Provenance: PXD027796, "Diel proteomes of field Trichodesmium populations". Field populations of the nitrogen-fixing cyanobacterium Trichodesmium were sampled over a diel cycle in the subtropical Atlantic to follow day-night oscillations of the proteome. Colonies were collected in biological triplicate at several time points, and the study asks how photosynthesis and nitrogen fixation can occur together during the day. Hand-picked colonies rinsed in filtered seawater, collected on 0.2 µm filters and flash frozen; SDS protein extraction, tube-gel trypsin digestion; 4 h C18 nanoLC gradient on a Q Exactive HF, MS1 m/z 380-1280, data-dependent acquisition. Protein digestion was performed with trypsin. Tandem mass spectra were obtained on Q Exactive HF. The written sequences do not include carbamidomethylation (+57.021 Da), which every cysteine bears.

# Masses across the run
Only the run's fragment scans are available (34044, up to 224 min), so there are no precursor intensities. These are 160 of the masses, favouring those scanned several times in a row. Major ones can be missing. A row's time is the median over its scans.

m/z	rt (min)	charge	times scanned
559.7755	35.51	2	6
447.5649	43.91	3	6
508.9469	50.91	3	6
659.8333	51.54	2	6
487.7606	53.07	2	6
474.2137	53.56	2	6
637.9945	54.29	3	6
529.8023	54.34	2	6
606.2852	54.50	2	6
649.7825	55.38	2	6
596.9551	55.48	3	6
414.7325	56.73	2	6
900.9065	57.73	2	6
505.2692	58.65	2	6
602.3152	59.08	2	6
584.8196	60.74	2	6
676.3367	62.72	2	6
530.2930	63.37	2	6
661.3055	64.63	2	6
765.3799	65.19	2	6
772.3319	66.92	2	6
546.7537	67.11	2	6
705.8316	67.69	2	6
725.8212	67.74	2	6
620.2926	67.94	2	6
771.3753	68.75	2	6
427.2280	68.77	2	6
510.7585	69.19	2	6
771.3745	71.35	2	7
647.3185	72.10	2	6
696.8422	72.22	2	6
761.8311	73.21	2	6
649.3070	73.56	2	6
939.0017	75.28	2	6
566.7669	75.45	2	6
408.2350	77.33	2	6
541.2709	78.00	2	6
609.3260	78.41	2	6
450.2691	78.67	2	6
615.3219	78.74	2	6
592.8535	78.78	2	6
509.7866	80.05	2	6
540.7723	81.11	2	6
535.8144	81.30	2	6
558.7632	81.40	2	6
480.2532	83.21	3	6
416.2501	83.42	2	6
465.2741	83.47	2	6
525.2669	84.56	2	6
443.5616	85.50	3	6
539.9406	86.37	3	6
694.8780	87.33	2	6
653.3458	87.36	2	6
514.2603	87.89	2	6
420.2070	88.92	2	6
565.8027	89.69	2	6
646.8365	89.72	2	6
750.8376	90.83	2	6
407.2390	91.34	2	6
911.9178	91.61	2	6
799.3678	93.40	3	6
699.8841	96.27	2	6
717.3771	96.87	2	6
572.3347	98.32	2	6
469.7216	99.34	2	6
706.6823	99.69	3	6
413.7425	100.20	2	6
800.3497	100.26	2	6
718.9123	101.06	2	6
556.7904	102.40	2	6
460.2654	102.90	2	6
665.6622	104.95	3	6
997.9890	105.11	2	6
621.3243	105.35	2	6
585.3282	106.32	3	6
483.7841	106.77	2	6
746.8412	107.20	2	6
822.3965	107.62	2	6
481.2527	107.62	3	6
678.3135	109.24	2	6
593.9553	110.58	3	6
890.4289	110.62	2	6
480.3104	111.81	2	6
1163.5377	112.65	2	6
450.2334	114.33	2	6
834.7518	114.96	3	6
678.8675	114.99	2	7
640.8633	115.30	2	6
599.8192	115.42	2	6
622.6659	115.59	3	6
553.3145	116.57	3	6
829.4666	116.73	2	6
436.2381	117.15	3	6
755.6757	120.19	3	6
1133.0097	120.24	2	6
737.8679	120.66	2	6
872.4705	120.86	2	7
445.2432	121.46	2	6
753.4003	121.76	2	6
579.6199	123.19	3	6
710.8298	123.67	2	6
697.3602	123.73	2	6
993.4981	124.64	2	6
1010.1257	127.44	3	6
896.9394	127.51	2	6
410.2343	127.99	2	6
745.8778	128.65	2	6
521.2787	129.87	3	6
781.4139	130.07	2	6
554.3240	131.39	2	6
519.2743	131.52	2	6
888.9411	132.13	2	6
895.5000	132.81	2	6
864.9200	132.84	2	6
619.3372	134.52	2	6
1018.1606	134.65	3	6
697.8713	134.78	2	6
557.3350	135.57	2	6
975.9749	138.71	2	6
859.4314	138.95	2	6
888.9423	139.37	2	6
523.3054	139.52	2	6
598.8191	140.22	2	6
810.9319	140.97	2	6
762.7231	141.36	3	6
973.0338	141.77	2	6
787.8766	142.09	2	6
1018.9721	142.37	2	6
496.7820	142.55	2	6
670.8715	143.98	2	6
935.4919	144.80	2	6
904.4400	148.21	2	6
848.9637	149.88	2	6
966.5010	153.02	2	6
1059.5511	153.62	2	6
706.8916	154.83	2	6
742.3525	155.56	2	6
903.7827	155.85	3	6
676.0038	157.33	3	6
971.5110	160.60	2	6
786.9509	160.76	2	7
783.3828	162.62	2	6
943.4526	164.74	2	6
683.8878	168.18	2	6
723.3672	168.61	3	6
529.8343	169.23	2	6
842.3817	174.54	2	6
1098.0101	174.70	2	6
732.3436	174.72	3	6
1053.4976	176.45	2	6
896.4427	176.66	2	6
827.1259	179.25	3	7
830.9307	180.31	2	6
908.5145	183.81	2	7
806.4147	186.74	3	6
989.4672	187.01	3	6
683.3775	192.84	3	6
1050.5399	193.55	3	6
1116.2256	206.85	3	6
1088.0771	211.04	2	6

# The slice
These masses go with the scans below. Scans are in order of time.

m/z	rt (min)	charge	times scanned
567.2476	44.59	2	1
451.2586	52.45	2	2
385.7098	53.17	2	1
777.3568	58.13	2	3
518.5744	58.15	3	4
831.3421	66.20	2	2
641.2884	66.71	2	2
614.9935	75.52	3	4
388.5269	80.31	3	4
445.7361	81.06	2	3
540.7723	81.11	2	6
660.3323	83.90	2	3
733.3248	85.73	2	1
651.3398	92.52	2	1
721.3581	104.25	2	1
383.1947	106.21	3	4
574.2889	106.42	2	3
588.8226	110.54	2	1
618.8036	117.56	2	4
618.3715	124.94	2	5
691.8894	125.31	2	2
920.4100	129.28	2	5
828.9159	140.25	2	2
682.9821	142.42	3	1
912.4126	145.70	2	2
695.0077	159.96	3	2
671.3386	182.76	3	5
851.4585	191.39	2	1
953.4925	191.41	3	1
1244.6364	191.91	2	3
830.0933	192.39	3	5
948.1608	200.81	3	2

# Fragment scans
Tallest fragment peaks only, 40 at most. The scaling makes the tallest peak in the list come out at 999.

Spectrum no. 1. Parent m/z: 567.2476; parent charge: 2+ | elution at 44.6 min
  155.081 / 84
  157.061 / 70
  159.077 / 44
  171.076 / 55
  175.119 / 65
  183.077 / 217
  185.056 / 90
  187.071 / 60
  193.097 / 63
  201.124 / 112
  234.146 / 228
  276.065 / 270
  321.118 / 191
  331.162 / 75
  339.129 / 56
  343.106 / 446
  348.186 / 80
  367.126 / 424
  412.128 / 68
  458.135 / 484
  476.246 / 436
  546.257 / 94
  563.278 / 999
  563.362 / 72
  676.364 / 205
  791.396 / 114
Match: (-17.03)-QACDISGANSK
Est. probability: 99%
Close rivals: -
Peak labels: 155.081 = a2+, 183.077 = b2+, 201.124 = int. IS, 234.146 = y2+, 276.065 = int. CD, 331.162 = y3-NH3+, 343.106 = b3+, 348.186 = y3+, 458.135 = b4+, 476.246 = y5+, 546.257 = y6-NH3+, 563.278 = y6+, 676.364 = y7+, 791.396 = y8+

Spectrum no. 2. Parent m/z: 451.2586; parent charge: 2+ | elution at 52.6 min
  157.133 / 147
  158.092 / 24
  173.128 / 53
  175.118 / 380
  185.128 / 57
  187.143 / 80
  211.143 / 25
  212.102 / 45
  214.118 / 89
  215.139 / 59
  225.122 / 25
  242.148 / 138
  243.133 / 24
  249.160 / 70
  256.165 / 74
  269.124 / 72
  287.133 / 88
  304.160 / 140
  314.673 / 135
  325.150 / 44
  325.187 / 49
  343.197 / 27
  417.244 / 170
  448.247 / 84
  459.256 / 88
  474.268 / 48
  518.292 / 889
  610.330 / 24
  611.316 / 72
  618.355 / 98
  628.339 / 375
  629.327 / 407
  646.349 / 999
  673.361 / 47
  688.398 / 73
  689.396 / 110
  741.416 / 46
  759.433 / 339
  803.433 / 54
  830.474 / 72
Match: AAIQTIER
Est. probability: 99%
Close rivals: -
Peak labels: 157.133 = int. AI-CO, 158.092 = y1-NH3+, 175.118 = y1+, 185.128 = int. AI, 187.143 = int. TI-CO, 215.139 = int. TI, 225.122 = int. IE-H2O, 242.148 = int. IQ, 243.133 = int. IE, 256.165 = b3+, 287.133 = y2-NH3+, 304.160 = y2+, 314.673 = y5-H2O++, 325.187 = int. IQT-H2O, 343.197 = int. IQT, 417.244 = y3+, 518.292 = y4+, 628.339 = y5-H2O+, 629.327 = y5-NH3+, 646.349 = y5+, 741.416 = y6-H2O+, 759.433 = y6+, 830.474 = y7+

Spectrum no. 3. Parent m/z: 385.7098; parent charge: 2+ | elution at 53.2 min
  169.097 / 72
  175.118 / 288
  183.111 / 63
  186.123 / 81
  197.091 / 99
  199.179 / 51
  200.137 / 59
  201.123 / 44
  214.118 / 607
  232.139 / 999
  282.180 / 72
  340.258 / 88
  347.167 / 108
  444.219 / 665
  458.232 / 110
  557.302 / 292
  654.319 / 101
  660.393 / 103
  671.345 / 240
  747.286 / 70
Match: VNLPDGR
Est. probability: 99%
Close rivals: -
Peak labels: 175.118 = y1+, 186.123 = a2+, 197.091 = b2-NH3+, 214.118 = b2+, 232.139 = y2+, 347.167 = y3+, 444.219 = y4+, 557.302 = y5+, 654.319 = y6-NH3+, 671.345 = y6+

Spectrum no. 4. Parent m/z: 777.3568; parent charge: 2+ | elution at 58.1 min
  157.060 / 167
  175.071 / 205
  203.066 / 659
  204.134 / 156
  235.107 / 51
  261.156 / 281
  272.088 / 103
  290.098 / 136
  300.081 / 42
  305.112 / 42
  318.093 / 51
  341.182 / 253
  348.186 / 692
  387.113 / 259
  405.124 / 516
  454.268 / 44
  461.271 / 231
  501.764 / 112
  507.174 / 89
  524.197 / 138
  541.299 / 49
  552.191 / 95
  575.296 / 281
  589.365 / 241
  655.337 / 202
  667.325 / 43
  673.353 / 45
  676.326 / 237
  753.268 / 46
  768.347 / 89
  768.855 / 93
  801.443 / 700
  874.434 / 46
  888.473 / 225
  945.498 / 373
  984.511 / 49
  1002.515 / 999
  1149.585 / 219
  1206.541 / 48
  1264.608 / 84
Match: SDSDFGGSPDKISGGK
Est. probability: 99%
Close rivals: -
Peak labels: 175.071 = a2+, 203.066 = b2+, 204.134 = y2+, 261.156 = y3+, 272.088 = b3-H2O+, 290.098 = b3+, 300.081 = int. DSD-H2O, 318.093 = int. DSD, 341.182 = int. PDK, 348.186 = y4+, 387.113 = b4-H2O+, 405.124 = b4+, 454.268 = int. PDKI, 461.271 = y5+, 501.764 = y11++, 524.197 = a5+, 541.299 = int. PDKIS, 552.191 = b5+, 575.296 = y12++, 589.365 = y6+, 667.325 = y14-H2O++, 676.326 = y14++, 753.268 = b8+, 768.347 = p-H2O++, 768.855 = p-H2O++ isotope, 801.443 = y8+, 888.473 = y9+, 945.498 = y10+, 984.511 = y11-H2O+, 1002.515 = y11+, 1149.585 = y12+, 1264.608 = y13+

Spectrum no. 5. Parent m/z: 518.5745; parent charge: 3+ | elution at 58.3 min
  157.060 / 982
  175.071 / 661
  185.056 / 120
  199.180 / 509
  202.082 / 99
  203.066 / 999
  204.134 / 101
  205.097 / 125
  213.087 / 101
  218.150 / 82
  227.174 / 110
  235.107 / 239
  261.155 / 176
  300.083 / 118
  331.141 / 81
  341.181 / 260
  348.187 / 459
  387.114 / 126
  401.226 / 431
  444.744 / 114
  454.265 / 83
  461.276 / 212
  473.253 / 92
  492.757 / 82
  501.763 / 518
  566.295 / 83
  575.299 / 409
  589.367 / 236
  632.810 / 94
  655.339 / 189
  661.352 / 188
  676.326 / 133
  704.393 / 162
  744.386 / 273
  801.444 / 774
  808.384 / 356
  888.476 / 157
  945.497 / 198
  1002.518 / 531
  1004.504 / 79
The same neutral mass as scan 4, at another charge and at about the same time. Shared peaks include that scan's y6+, y8+, y9+, y10+, y11+, y11++, y12++ and y14++.
Match: SDSDFGGSPDKISGGK
Est. probability: 99%
Close rivals: -
Peak labels: 175.071 = a2+, 185.056 = b2-H2O+, 202.082 = int. GGS, 203.066 = b2+, 204.134 = y2+, 205.097 = int. FG, 213.087 = int. PD, 261.155 = y3+, 341.181 = int. PDK, 348.187 = y4+, 387.114 = b4-H2O+, 401.226 = y8++, 444.744 = y9++, 454.265 = int. PDKI, 461.276 = y5+, 473.253 = y10++, 492.757 = y11-H2O++, 501.763 = y11++, 566.295 = y12-H2O++, 575.299 = y12++, 589.367 = y6+, 632.810 = y13++, 676.326 = y14++, 704.393 = y7+, 801.444 = y8+, 888.476 = y9+, 945.497 = y10+, 1002.518 = y11+

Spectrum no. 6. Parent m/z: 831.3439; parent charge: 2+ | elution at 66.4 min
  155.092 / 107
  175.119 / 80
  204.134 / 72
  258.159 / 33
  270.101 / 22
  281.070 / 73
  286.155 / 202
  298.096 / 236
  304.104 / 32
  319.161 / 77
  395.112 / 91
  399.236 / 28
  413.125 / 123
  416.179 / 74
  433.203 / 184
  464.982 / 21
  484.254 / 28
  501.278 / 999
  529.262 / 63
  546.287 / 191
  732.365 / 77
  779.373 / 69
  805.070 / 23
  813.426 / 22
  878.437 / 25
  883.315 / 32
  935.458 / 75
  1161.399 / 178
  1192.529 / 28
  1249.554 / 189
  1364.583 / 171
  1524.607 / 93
Match: HCDGPCGVYDPASAR
Est. probability: 99%
Close rivals: -
Peak labels: 175.119 = y1+, 270.101 = a2+, 298.096 = b2+, 395.112 = b3-H2O+, 413.125 = b3+, 484.254 = y5-NH3+, 501.278 = y5+, 779.373 = y7+, 878.437 = y8+, 883.315 = b8+, 935.458 = y9+, 1161.399 = b10+, 1192.529 = y11+, 1249.554 = y12+, 1364.583 = y13+, 1524.607 = y14+

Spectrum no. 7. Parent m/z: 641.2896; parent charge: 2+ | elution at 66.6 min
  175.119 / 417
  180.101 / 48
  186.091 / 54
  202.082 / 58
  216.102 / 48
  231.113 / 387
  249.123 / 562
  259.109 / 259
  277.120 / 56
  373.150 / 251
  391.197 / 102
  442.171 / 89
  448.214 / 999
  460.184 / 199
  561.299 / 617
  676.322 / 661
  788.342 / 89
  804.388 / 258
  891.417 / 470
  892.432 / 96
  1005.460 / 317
Match: EFNSQDIGTDR
Est. probability: 99%
Close rivals: -
Peak labels: 175.119 = y1+, 202.082 = int. NS, 249.123 = a2+, 259.109 = b2-H2O+, 277.120 = b2+, 373.150 = b3-H2O+, 391.197 = y3+, 448.214 = y4+, 460.184 = b4-H2O+, 561.299 = y5+, 676.322 = y6+, 804.388 = y7+, 891.417 = y8+, 1005.460 = y9+

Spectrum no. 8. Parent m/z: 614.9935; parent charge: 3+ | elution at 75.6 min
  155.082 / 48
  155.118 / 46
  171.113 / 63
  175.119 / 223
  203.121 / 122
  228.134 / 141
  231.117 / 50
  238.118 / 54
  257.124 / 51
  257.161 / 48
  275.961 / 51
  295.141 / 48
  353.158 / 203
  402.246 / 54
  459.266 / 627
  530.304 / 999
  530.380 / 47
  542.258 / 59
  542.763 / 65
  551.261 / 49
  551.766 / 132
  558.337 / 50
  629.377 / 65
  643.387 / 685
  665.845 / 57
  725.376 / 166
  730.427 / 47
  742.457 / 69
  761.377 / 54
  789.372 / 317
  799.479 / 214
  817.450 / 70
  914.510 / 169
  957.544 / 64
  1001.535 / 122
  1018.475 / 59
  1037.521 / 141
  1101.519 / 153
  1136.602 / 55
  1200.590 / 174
Match: VMM(+15.99)RPASPGTGVIAGGAVR
Est. probability: 75%
Close rivals: VMMRP(+15.99)ASPGTGVIAGGAVR, 10%; VM(+15.99)MRPASPGTGVIAGGAVR, 10%
The fragments leave the site open.
Peak labels for the first candidate: 155.082 = int. PG, 171.113 = int. AV, 175.119 = y1+, 203.121 = a2+, 228.134 = int. GAV, 231.117 = b2+, 257.124 = int. AGGA, 257.161 = y2-NH3+, 402.246 = y4+, 459.266 = y5+, 530.304 = y6+, 542.258 = b11-H2O++, 542.763 = b11-H2O++ isotope, 551.261 = b11++, 643.387 = y7+, 725.376 = b7-CH4SO+, 742.457 = y8+, 761.377 = a7+, 789.372 = b7+, 799.479 = y9+, 957.544 = y11+, 1037.521 = b11-CH4SO+, 1101.519 = b11+, 1200.590 = b12+

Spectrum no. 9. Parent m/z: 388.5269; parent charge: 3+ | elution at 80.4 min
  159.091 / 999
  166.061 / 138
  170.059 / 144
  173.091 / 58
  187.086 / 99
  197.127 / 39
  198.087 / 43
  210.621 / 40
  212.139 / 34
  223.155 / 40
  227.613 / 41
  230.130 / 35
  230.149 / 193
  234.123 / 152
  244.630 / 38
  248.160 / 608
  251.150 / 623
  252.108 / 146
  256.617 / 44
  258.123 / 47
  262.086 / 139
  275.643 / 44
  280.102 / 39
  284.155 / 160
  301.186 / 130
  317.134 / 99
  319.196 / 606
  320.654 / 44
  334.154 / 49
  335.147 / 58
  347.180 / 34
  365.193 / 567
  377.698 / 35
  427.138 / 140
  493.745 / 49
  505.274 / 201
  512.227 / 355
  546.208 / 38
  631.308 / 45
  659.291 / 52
Match: IHNM(+15.99)FWATK
Est. probability: 99%
Close rivals: -
Peak labels: 159.091 = immonium W, 173.091 = int. AT, 223.155 = a2+, 230.130 = int. WA-CO, 230.149 = y2-H2O+, 244.630 = y4-NH3++, 248.160 = y2+, 251.150 = b2+, 252.108 = int. HN, 256.617 = b4++, 258.123 = int. WA, 262.086 = int. NM(+15.99), 301.186 = y3-H2O+, 319.196 = y3+, 334.154 = int. FW, 347.180 = b3-H2O+, 365.193 = b3+, 505.274 = y4+, 512.227 = b4+, 546.208 = int. HNM(+15.99)F, 659.291 = b5+

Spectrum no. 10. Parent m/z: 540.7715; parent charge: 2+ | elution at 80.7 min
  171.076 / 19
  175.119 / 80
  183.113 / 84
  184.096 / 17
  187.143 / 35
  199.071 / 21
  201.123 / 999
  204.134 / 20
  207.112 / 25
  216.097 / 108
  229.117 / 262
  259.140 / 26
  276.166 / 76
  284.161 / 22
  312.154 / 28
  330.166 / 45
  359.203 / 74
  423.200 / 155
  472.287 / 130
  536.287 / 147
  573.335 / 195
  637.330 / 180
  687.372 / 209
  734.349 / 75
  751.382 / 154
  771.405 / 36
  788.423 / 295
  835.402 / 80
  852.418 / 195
Match: DLTNTLM(+15.99)TR
Est. probability: 99%
Close rivals: -
Peak labels: 175.119 = y1+, 201.123 = a2+, 216.097 = int. TN, 229.117 = b2+, 259.140 = y2-NH3+, 276.166 = y2+, 312.154 = b3-H2O+, 330.166 = b3+, 359.203 = y3-CH4SO+, 423.200 = y3+, 472.287 = y4-CH4SO+, 536.287 = y4+, 573.335 = y5-CH4SO+, 637.330 = y5+, 687.372 = y6-CH4SO+, 734.349 = y6-NH3+, 751.382 = y6+, 788.423 = y7-CH4SO+, 835.402 = y7-NH3+, 852.418 = y7+

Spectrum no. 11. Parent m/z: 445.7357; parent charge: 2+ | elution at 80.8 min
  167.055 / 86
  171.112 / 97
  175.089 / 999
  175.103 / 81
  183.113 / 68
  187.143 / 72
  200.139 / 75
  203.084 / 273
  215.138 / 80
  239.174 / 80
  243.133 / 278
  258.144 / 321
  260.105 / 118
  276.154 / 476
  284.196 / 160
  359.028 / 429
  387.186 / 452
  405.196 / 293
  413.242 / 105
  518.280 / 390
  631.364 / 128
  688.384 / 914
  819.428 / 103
Match: AMGILEEK
Est. probability: 99%
Close rivals: -
Peak labels: 171.112 = int. GI, 175.089 = a2+, 203.084 = b2+, 215.138 = int. LE-CO, 243.133 = int. LE, 258.144 = y2-H2O+, 260.105 = b3+, 276.154 = y2+, 284.196 = int. GIL, 387.186 = y3-H2O+, 405.196 = y3+, 518.280 = y4+, 631.364 = y5+, 688.384 = y6+, 819.428 = y7+

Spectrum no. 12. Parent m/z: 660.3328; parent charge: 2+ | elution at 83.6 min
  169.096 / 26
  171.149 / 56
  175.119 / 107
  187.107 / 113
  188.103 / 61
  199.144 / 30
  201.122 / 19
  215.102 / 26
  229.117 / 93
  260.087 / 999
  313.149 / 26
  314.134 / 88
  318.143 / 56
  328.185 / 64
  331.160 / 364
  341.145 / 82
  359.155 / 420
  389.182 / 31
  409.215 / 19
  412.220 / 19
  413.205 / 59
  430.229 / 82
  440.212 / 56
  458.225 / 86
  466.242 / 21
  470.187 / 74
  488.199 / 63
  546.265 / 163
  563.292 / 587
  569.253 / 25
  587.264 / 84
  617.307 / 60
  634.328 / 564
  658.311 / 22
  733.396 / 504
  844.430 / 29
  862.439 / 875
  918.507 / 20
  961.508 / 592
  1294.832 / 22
Match: SGDVLDVAPGYAR
Est. probability: 75%
Close rivals: -
Peak labels: 169.096 = int. AP, 175.119 = y1+, 187.107 = int. DV-CO, 201.122 = int. LD-CO, 215.102 = int. DV, 229.117 = int. LD, 260.087 = b3+, 318.143 = int. PGY, 328.185 = int. DVL, 331.160 = a4+, 341.145 = b4-H2O+, 359.155 = b4+, 389.182 = int. APGY, 409.215 = y3+, 466.242 = y4+, 546.265 = y5-NH3+, 563.292 = y5+, 569.253 = b6-H2O+, 587.264 = b6+, 617.307 = y6-NH3+, 634.328 = y6+, 733.396 = y7+, 961.508 = y9+

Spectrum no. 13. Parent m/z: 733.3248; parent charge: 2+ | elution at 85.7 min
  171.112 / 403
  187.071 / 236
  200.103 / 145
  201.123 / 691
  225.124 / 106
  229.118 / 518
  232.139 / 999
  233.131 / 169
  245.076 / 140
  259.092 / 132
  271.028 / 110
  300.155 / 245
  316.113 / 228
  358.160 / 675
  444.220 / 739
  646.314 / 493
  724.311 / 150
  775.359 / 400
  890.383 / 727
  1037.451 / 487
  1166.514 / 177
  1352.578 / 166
Match: LGEEFDETTPDGR
Est. probability: 99%
Close rivals: -
Peak labels: 171.112 = b2+, 187.071 = int. GE, 232.139 = y2+, 245.076 = int. DE, 259.092 = int. EE, 300.155 = b3+, 316.113 = int. GEE, 444.220 = y4+, 646.314 = y6+, 724.311 = p-H2O++, 775.359 = y7+, 890.383 = y8+, 1037.451 = y9+

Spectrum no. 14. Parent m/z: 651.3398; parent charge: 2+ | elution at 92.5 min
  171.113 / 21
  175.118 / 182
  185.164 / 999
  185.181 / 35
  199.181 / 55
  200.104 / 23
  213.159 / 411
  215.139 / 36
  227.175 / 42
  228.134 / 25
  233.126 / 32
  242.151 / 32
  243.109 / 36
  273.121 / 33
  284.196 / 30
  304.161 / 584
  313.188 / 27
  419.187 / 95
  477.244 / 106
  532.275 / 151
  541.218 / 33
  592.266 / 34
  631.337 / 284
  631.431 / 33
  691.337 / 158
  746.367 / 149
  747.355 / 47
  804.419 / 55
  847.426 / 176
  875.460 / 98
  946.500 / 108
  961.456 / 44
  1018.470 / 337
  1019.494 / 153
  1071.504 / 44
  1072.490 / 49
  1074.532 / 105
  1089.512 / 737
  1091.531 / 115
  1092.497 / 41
Match: LVAGNTDVLDER
Est. probability: 99%
Close rivals: -
Peak labels: 171.113 = int. VA, 175.118 = y1+, 185.164 = a2+, 213.159 = b2+, 228.134 = int. VAG, 243.109 = int. AGN, 273.121 = int. GNT, 284.196 = b3+, 304.161 = y2+, 419.187 = y3+, 532.275 = y4+, 631.337 = y5+, 746.367 = y6+, 961.456 = y8+, 1018.470 = y9+, 1071.504 = y10-H2O+, 1072.490 = y10-NH3+, 1089.512 = y10+

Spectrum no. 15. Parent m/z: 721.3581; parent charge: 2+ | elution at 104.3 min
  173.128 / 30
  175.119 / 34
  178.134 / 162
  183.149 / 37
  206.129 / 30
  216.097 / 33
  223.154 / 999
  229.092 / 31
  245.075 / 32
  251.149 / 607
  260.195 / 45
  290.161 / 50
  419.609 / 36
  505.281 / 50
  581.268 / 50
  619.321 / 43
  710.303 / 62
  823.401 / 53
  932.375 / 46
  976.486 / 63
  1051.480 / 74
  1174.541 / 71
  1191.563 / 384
Match: HISQDELNNMLK
Est. probability: 99%
Close rivals: -
Peak labels: 216.097 = int. SQ, 223.154 = a2+, 229.092 = int. NN, 245.075 = int. DE, 251.149 = b2+, 260.195 = y2+, 505.281 = y4+, 581.268 = b5+, 619.321 = y5+, 710.303 = b6+, 823.401 = b7+, 976.486 = y8+, 1051.480 = b9+, 1174.541 = y10-NH3+, 1191.563 = y10+

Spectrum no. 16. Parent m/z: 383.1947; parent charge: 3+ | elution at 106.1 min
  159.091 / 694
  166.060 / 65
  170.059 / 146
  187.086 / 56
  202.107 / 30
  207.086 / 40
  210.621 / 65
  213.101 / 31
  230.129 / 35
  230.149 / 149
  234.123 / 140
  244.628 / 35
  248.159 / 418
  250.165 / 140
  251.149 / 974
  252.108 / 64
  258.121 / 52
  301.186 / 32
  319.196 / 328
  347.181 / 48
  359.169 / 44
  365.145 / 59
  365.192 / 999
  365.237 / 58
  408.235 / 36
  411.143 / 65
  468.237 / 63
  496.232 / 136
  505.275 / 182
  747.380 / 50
Against scan 9, this peptide measures about 16.00 Da lighter. Recurring here: scan 9's b2+, b3+, y2+, y3+ and y4+. Shifted by that mass: scan 9's b4+ to 496.232.
Match: IHNMFWATK
Est. probability: 99%
Close rivals: -
Peak labels: 159.091 = immonium W, 230.129 = int. WA-CO, 230.149 = y2-H2O+, 244.628 = y4-NH3++, 248.159 = y2+, 251.149 = b2+, 252.108 = int. HN, 258.121 = int. WA, 301.186 = y3-H2O+, 319.196 = y3+, 347.181 = b3-H2O+, 359.169 = int. WAT, 365.192 = b3+, 468.237 = a4+, 496.232 = b4+, 505.275 = y4+

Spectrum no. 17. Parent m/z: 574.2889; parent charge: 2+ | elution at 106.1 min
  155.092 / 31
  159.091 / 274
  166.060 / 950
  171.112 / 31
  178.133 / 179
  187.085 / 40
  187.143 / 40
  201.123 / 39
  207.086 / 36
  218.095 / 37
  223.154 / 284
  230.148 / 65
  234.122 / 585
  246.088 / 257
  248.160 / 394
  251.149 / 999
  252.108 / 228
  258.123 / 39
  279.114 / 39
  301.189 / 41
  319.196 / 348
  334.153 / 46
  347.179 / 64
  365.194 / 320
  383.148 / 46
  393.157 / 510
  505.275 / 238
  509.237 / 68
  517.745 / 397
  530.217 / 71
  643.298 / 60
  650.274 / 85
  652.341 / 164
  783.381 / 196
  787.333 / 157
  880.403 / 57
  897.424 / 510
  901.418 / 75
The same neutral mass as scan 16, at another charge and at about the same time. Shared peaks include that scan's b2+, b3+, y2+, y3+ and y4+.
Match: IHNMFWATK
Est. probability: 99%
Close rivals: -
Peak labels: 159.091 = immonium W, 218.095 = int. NM-CO, 223.154 = a2+, 230.148 = y2-H2O+, 246.088 = int. NM, 248.160 = y2+, 251.149 = b2+, 252.108 = int. HN, 258.123 = int. WA, 279.114 = int. MF, 301.189 = y3-H2O+, 319.196 = y3+, 334.153 = int. FW, 347.179 = b3-H2O+, 365.194 = b3+, 383.148 = int. HNM, 393.157 = int. NMF, 505.275 = y4+, 509.237 = y8-NH3++, 517.745 = y8++, 530.217 = int. HNMF, 643.298 = b5+, 652.341 = y5+, 783.381 = y6+, 880.403 = y7-NH3+, 897.424 = y7+

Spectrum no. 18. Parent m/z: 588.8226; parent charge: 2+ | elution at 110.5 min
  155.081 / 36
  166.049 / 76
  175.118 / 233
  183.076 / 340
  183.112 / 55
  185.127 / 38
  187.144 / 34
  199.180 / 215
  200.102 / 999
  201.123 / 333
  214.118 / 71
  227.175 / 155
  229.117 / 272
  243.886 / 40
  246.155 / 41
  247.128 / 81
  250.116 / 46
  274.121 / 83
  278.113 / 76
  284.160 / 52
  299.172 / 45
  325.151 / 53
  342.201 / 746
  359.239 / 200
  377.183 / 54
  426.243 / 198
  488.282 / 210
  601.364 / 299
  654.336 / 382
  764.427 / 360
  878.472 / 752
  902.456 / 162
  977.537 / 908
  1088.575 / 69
Match: AQVNYIELAR
Est. probability: 99%
Close rivals: -
Peak labels: 175.118 = y1+, 183.076 = b2-NH3+, 185.127 = int. LA, 200.102 = b2+, 214.118 = int. VN, 246.155 = y2+, 250.116 = int. NY-CO, 278.113 = int. NY, 299.172 = b3+, 359.239 = y3+, 377.183 = int. VNY, 488.282 = y4+, 601.364 = y5+, 764.427 = y6+, 878.472 = y7+, 977.537 = y8+, 1088.575 = y9-NH3+

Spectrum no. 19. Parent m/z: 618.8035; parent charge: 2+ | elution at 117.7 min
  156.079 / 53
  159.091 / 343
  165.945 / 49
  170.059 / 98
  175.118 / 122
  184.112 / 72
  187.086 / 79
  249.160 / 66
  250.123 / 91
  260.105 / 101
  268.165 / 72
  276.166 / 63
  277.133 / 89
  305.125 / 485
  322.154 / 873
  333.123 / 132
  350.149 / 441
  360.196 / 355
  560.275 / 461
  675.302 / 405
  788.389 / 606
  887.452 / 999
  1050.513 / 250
Match: WYVIDAEGQR
Est. probability: 99%
Close rivals: -
Peak labels: 159.091 = immonium W, 175.118 = y1+, 322.154 = a2+, 350.149 = b2+, 360.196 = y3+, 560.275 = y5+, 675.302 = y6+, 788.389 = y7+, 887.452 = y8+, 1050.513 = y9+

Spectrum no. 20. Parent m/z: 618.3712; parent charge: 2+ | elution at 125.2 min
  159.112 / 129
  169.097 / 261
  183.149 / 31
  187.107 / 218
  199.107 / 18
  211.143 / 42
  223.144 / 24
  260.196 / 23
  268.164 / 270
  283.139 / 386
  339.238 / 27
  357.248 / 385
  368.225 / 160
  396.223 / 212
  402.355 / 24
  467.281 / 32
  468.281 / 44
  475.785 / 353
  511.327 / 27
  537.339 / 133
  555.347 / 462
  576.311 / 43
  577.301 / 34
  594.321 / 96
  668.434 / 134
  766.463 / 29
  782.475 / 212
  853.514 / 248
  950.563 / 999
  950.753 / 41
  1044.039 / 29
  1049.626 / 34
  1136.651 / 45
Match: VSVPANLPTPLK
Est. probability: 99%
Close rivals: -
Peak labels: 159.112 = a2+, 169.097 = b2-H2O+, 183.149 = int. LP-CO, 187.107 = b2+, 199.107 = int. PT, 211.143 = int. LP, 260.196 = y2+, 268.164 = b3-H2O+, 283.139 = int. PAN, 339.238 = y3-H2O+, 357.248 = y3+, 396.223 = int. PANL, 475.785 = y9++, 537.339 = y5-H2O+, 555.347 = y5+, 594.321 = int. PANLPT, 668.434 = y6+, 782.475 = y7+, 853.514 = y8+, 950.563 = y9+, 1049.626 = y10+

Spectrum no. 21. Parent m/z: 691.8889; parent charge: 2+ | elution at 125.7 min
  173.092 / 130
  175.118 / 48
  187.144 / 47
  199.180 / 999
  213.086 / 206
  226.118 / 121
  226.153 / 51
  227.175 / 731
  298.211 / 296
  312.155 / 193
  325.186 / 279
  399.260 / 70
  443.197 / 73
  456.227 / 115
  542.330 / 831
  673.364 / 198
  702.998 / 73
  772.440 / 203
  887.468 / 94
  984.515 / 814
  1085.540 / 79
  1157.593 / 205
Match: LIATPDVMPQVAK
Est. probability: 99%
Close rivals: -
Peak labels: 173.092 = int. AT, 199.180 = a2+, 213.086 = int. PD, 226.118 = int. PQ, 227.175 = b2+, 298.211 = b3+, 312.155 = int. PDV, 325.186 = int. PQV, 399.260 = b4+, 443.197 = int. PDVM, 456.227 = int. VMPQ, 542.330 = y5+, 673.364 = y6+, 772.440 = y7+, 887.468 = y8+, 984.515 = y9+

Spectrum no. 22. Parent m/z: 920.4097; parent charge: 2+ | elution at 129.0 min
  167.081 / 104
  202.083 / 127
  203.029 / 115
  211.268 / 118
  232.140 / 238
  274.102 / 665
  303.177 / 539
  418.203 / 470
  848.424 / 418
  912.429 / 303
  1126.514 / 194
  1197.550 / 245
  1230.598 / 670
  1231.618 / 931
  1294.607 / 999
Match: SEGANSPADVFM(+15.99)TVDAGR
Est. probability: 90%
Close rivals: -
Peak labels: 202.083 = int. NS, 232.140 = y2+, 274.102 = b3+, 303.177 = y3+, 418.203 = y4+, 848.424 = y8-CH4SO+, 912.429 = y8+, 1126.514 = y10+, 1197.550 = y11+, 1294.607 = y12+

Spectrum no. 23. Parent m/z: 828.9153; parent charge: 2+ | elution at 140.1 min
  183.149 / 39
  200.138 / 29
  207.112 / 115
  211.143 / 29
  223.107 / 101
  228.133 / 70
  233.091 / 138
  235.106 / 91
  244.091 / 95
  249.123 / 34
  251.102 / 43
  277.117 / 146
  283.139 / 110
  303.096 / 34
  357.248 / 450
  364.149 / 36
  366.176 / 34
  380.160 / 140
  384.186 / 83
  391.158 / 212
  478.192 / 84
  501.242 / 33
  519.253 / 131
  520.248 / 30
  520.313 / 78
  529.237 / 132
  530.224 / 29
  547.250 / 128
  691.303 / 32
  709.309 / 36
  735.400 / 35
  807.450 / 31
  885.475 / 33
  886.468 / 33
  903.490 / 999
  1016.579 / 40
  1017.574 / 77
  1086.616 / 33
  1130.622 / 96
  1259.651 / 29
Match: YSFENIPANTYPIK
Est. probability: 99%
Close rivals: -
Peak labels: 183.149 = int. IP-CO, 200.138 = int. NI-CO, 207.112 = int. SF-CO, 211.143 = int. IP, 223.107 = a2+, 228.133 = int. NI, 233.091 = b2-H2O+, 235.106 = int. SF, 244.091 = int. EN, 249.123 = int. FE-CO, 251.102 = b2+, 277.117 = int. FE, 283.139 = int. PAN, 357.248 = y3+, 364.149 = int. SFE, 380.160 = b3-H2O+, 384.186 = int. PANT, 391.158 = int. FEN, 478.192 = int. SFEN, 520.313 = y4+, 547.250 = int. PANTY, 735.400 = y6+, 885.475 = y8-H2O+, 886.468 = y8-NH3+, 903.490 = y8+, 1016.579 = y9+, 1130.622 = y10+, 1259.651 = y11+

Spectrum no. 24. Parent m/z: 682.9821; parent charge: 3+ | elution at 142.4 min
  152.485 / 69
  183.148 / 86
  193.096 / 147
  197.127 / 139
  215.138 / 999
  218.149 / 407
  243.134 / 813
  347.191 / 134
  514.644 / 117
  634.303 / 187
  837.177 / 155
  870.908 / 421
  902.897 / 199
Match: unassigned

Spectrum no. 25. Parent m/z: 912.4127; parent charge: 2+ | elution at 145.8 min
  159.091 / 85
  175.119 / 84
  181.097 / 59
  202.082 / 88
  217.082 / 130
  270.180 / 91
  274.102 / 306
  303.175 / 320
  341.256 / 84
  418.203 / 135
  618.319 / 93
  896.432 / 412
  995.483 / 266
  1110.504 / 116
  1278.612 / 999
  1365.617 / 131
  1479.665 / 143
Relative to scan 22, the neutral mass is about 15.99 Da lighter. The peaks in common include scan 22's b3+, y3+ and y4+. Moved by the same mass: scan 22's y8+ to 896.432, y10+ to 1110.504, y12+ to 1278.612.
Match: SEGANSPADVFMTVDAGR
Est. probability: 99%
Close rivals: -
Peak labels: 175.119 = y1+, 202.082 = int. NS, 217.082 = b2+, 274.102 = b3+, 303.175 = y3+, 418.203 = y4+, 618.319 = y6+, 896.432 = y8+, 995.483 = y9+, 1110.504 = y10+, 1278.612 = y12+, 1479.665 = y14+

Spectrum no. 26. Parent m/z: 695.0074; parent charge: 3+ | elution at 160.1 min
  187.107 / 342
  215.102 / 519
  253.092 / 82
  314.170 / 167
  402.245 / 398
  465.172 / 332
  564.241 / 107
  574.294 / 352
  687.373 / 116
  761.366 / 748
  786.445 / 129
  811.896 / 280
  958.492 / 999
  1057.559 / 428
Match: VDVFTPDDHVGDVIGDLNR
Est. probability: 99%
Close rivals: -
Peak labels: 187.107 = a2+, 215.102 = b2+, 253.092 = int. DH, 314.170 = b3+, 402.245 = y3+, 465.172 = int. PDDH, 564.241 = int. PDDHV, 574.294 = y5+, 687.373 = y6+, 761.366 = y14++, 786.445 = y7+, 811.896 = y15++, 958.492 = y9+, 1057.559 = y10+

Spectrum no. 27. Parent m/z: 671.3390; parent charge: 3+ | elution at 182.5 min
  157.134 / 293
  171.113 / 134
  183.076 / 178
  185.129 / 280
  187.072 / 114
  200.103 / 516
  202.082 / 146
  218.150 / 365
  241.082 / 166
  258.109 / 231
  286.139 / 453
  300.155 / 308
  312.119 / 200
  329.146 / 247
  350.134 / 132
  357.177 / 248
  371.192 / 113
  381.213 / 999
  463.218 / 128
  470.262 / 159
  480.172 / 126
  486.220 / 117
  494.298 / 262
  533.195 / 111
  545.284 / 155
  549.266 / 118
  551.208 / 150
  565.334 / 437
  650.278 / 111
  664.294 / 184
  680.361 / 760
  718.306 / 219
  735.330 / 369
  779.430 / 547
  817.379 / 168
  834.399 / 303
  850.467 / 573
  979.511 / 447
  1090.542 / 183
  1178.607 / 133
Match: LASNYDAVAQEAVDAIYAK
Est. probability: 99%
Close rivals: -
Peak labels: 157.134 = a2+, 171.113 = int. AV, 185.129 = b2+, 187.072 = int. DA, 200.103 = int. AQ, 202.082 = int. SN, 218.150 = y2+, 258.109 = int. QE, 286.139 = int. DAV, 300.155 = int. EAV, 329.146 = int. AQE, 350.134 = int. YDA, 357.177 = int. DAVA, 381.213 = y3+, 463.218 = int. DAIY, 480.172 = int. SNYD, 494.298 = y4+, 545.284 = y10-H2O++, 549.266 = b5+, 565.334 = y5+, 664.294 = b6+, 680.361 = y6+, 718.306 = b7-NH3+, 735.330 = b7+, 779.430 = y7+, 817.379 = b8-NH3+, 834.399 = b8+, 850.467 = y8+, 979.511 = y9+, 1090.542 = y10-NH3+, 1178.607 = y11+

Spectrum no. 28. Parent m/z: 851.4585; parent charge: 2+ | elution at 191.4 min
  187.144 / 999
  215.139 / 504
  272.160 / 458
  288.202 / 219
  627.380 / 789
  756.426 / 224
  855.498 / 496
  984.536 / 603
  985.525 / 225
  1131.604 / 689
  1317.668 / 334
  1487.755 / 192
Match: TLGLDAFEVEPLELR
Est. probability: 99%
Close rivals: -
Peak labels: 187.144 = a2+, 215.139 = b2+, 272.160 = b3+, 288.202 = y2+, 627.380 = y5+, 756.426 = y6+, 855.498 = y7+, 984.536 = y8+, 1131.604 = y9+, 1317.668 = y11+

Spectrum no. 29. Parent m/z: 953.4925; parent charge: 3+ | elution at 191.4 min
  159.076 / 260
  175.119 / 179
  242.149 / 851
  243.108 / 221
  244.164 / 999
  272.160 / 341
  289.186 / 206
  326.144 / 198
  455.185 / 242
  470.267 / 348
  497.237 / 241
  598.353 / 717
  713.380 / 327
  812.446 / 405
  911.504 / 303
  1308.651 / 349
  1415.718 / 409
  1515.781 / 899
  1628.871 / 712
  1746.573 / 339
Match: SALQNAASIAGM(+15.99)VLTTECIVVDKPEPK
Est. probability: 90%
Close rivals: -
Peak labels: 159.076 = b2+, 242.149 = int. LQ, 243.108 = int. QN, 244.164 = y2+, 272.160 = b3+, 470.267 = y4+, 497.237 = b5-NH3+, 598.353 = y5+, 713.380 = y6+, 812.446 = y7+, 911.504 = y8+, 1515.781 = y13+, 1628.871 = y14+

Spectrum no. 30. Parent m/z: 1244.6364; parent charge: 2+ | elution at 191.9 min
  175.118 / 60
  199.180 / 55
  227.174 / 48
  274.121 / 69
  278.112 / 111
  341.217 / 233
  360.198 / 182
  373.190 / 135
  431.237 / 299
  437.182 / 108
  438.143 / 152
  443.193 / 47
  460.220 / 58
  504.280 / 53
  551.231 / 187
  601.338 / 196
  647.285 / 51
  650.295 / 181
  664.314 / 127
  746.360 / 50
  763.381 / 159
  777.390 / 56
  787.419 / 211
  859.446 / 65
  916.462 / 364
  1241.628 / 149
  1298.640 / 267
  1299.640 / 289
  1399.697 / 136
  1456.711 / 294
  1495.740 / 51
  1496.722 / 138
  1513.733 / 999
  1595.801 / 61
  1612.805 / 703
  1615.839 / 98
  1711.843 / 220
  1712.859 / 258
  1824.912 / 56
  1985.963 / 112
Match: LINYCLVVGGTGPLDEWGIAGQR
Est. probability: 99%
Close rivals: -
Peak labels: 175.118 = y1+, 199.180 = a2+, 227.174 = b2+, 274.121 = int. CL, 278.112 = int. NY, 341.217 = b3+, 360.198 = y3+, 373.190 = int. CLV, 431.237 = y4+, 437.182 = int. YCL, 438.143 = int. NYC, 504.280 = b4+, 601.338 = y6+, 647.285 = b5-NH3+, 664.314 = b5+, 777.390 = b6+, 787.419 = y7+, 916.462 = y8+, 1241.628 = y11+, 1298.640 = y12+, 1299.640 = y12+ isotope, 1399.697 = y13+, 1456.711 = y14+, 1495.740 = y15-H2O+, 1496.722 = y15-NH3+, 1513.733 = y15+, 1612.805 = y16+

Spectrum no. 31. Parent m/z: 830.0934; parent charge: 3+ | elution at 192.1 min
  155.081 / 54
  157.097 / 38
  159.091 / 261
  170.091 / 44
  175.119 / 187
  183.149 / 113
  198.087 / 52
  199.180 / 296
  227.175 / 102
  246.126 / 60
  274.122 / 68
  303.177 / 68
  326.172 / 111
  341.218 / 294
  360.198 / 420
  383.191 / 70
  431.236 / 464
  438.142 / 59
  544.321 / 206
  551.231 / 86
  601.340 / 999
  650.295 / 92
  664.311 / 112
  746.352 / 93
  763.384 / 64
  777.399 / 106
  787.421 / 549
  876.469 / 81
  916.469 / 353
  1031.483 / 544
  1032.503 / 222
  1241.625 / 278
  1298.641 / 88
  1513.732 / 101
Same neutral mass as scan 30, at another charge and at about the same time. Recurring here: that scan's y3+, y4+, y6+, y7+, y8+, y11+, y12+ and y15+.
Match: LINYCLVVGGTGPLDEWGIAGQR
Est. probability: 99%
Close rivals: -
Peak labels: 155.081 = int. GP, 157.097 = int. VG, 159.091 = immonium W, 175.119 = y1+, 199.180 = a2+, 227.175 = b2+, 246.126 = int. CL-CO, 274.122 = int. CL, 303.177 = y2+, 326.172 = int. PLD, 341.218 = b3+, 360.198 = y3+, 383.191 = int. GPLD, 431.236 = y4+, 438.142 = int. NYC, 544.321 = y5+, 551.231 = int. INYC, 601.340 = y6+, 664.311 = b5+, 777.399 = b6+, 787.421 = y7+, 876.469 = b7+, 916.469 = y8+, 1031.483 = y9+, 1241.625 = y11+, 1298.641 = y12+, 1513.732 = y15+

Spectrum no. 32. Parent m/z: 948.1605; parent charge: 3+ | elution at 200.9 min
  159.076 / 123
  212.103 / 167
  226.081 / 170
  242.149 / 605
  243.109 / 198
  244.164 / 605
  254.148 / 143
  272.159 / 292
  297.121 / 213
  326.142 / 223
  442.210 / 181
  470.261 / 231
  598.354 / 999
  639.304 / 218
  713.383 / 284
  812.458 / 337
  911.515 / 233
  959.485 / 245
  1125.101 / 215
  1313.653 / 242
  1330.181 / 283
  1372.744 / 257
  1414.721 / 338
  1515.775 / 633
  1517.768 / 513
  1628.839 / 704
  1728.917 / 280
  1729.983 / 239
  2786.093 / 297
Compared with scan 29, this peptide measures about 16.00 Da lighter. Shared peaks include scan 29's y2+, y4+, y5+, y6+, y7+, y8+, y13+ and y14+.
Match: SALQNAASIAGMVLTTECIVVDKPEPK
Est. probability: 90%
Close rivals: -
Peak labels: 159.076 = b2+, 242.149 = int. LQ, 243.109 = int. QN, 244.164 = y2+, 254.148 = b3-H2O+, 272.159 = b3+, 470.261 = y4+, 598.354 = y5+, 639.304 = b7-NH3+, 713.383 = y6+, 812.458 = y7+, 911.515 = y8+, 1313.653 = y11+, 1414.721 = y12+, 1515.775 = y13+, 1628.839 = y14+

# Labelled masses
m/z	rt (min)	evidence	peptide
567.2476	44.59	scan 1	(-17.03)-QACDISGANSK
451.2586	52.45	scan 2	AAIQTIER
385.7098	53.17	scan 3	VNLPDGR
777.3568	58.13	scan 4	SDSDFGGSPDKISGGK
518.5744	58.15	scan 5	SDSDFGGSPDKISGGK
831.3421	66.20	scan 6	HCDGPCGVYDPASAR
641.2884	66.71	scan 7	EFNSQDIGTDR
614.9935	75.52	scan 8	VMM(+15.99)RPASPGTGVIAGGAVR (site uncertain)
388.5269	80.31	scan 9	IHNM(+15.99)FWATK
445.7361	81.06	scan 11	AMGILEEK
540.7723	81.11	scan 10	DLTNTLM(+15.99)TR
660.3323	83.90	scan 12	SGDVLDVAPGYAR (uncertain)
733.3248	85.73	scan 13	LGEEFDETTPDGR
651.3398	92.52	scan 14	LVAGNTDVLDER
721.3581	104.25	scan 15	HISQDELNNMLK
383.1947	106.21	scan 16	IHNMFWATK
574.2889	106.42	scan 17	IHNMFWATK
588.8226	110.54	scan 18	AQVNYIELAR
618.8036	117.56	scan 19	WYVIDAEGQR
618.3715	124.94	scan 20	VSVPANLPTPLK
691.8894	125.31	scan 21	LIATPDVMPQVAK
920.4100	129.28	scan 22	SEGANSPADVFM(+15.99)TVDAGR
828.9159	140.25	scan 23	YSFENIPANTYPIK
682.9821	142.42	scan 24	unlabelled
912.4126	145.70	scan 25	SEGANSPADVFMTVDAGR
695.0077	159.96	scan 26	VDVFTPDDHVGDVIGDLNR
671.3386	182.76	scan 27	LASNYDAVAQEAVDAIYAK
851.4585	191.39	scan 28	TLGLDAFEVEPLELR
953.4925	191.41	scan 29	SALQNAASIAGM(+15.99)VLTTECIVVDKPEPK
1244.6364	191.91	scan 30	LINYCLVVGGTGPLDEWGIAGQR
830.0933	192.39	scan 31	LINYCLVVGGTGPLDEWGIAGQR
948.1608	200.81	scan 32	SALQNAASIAGMVLTTECIVVDKPEPK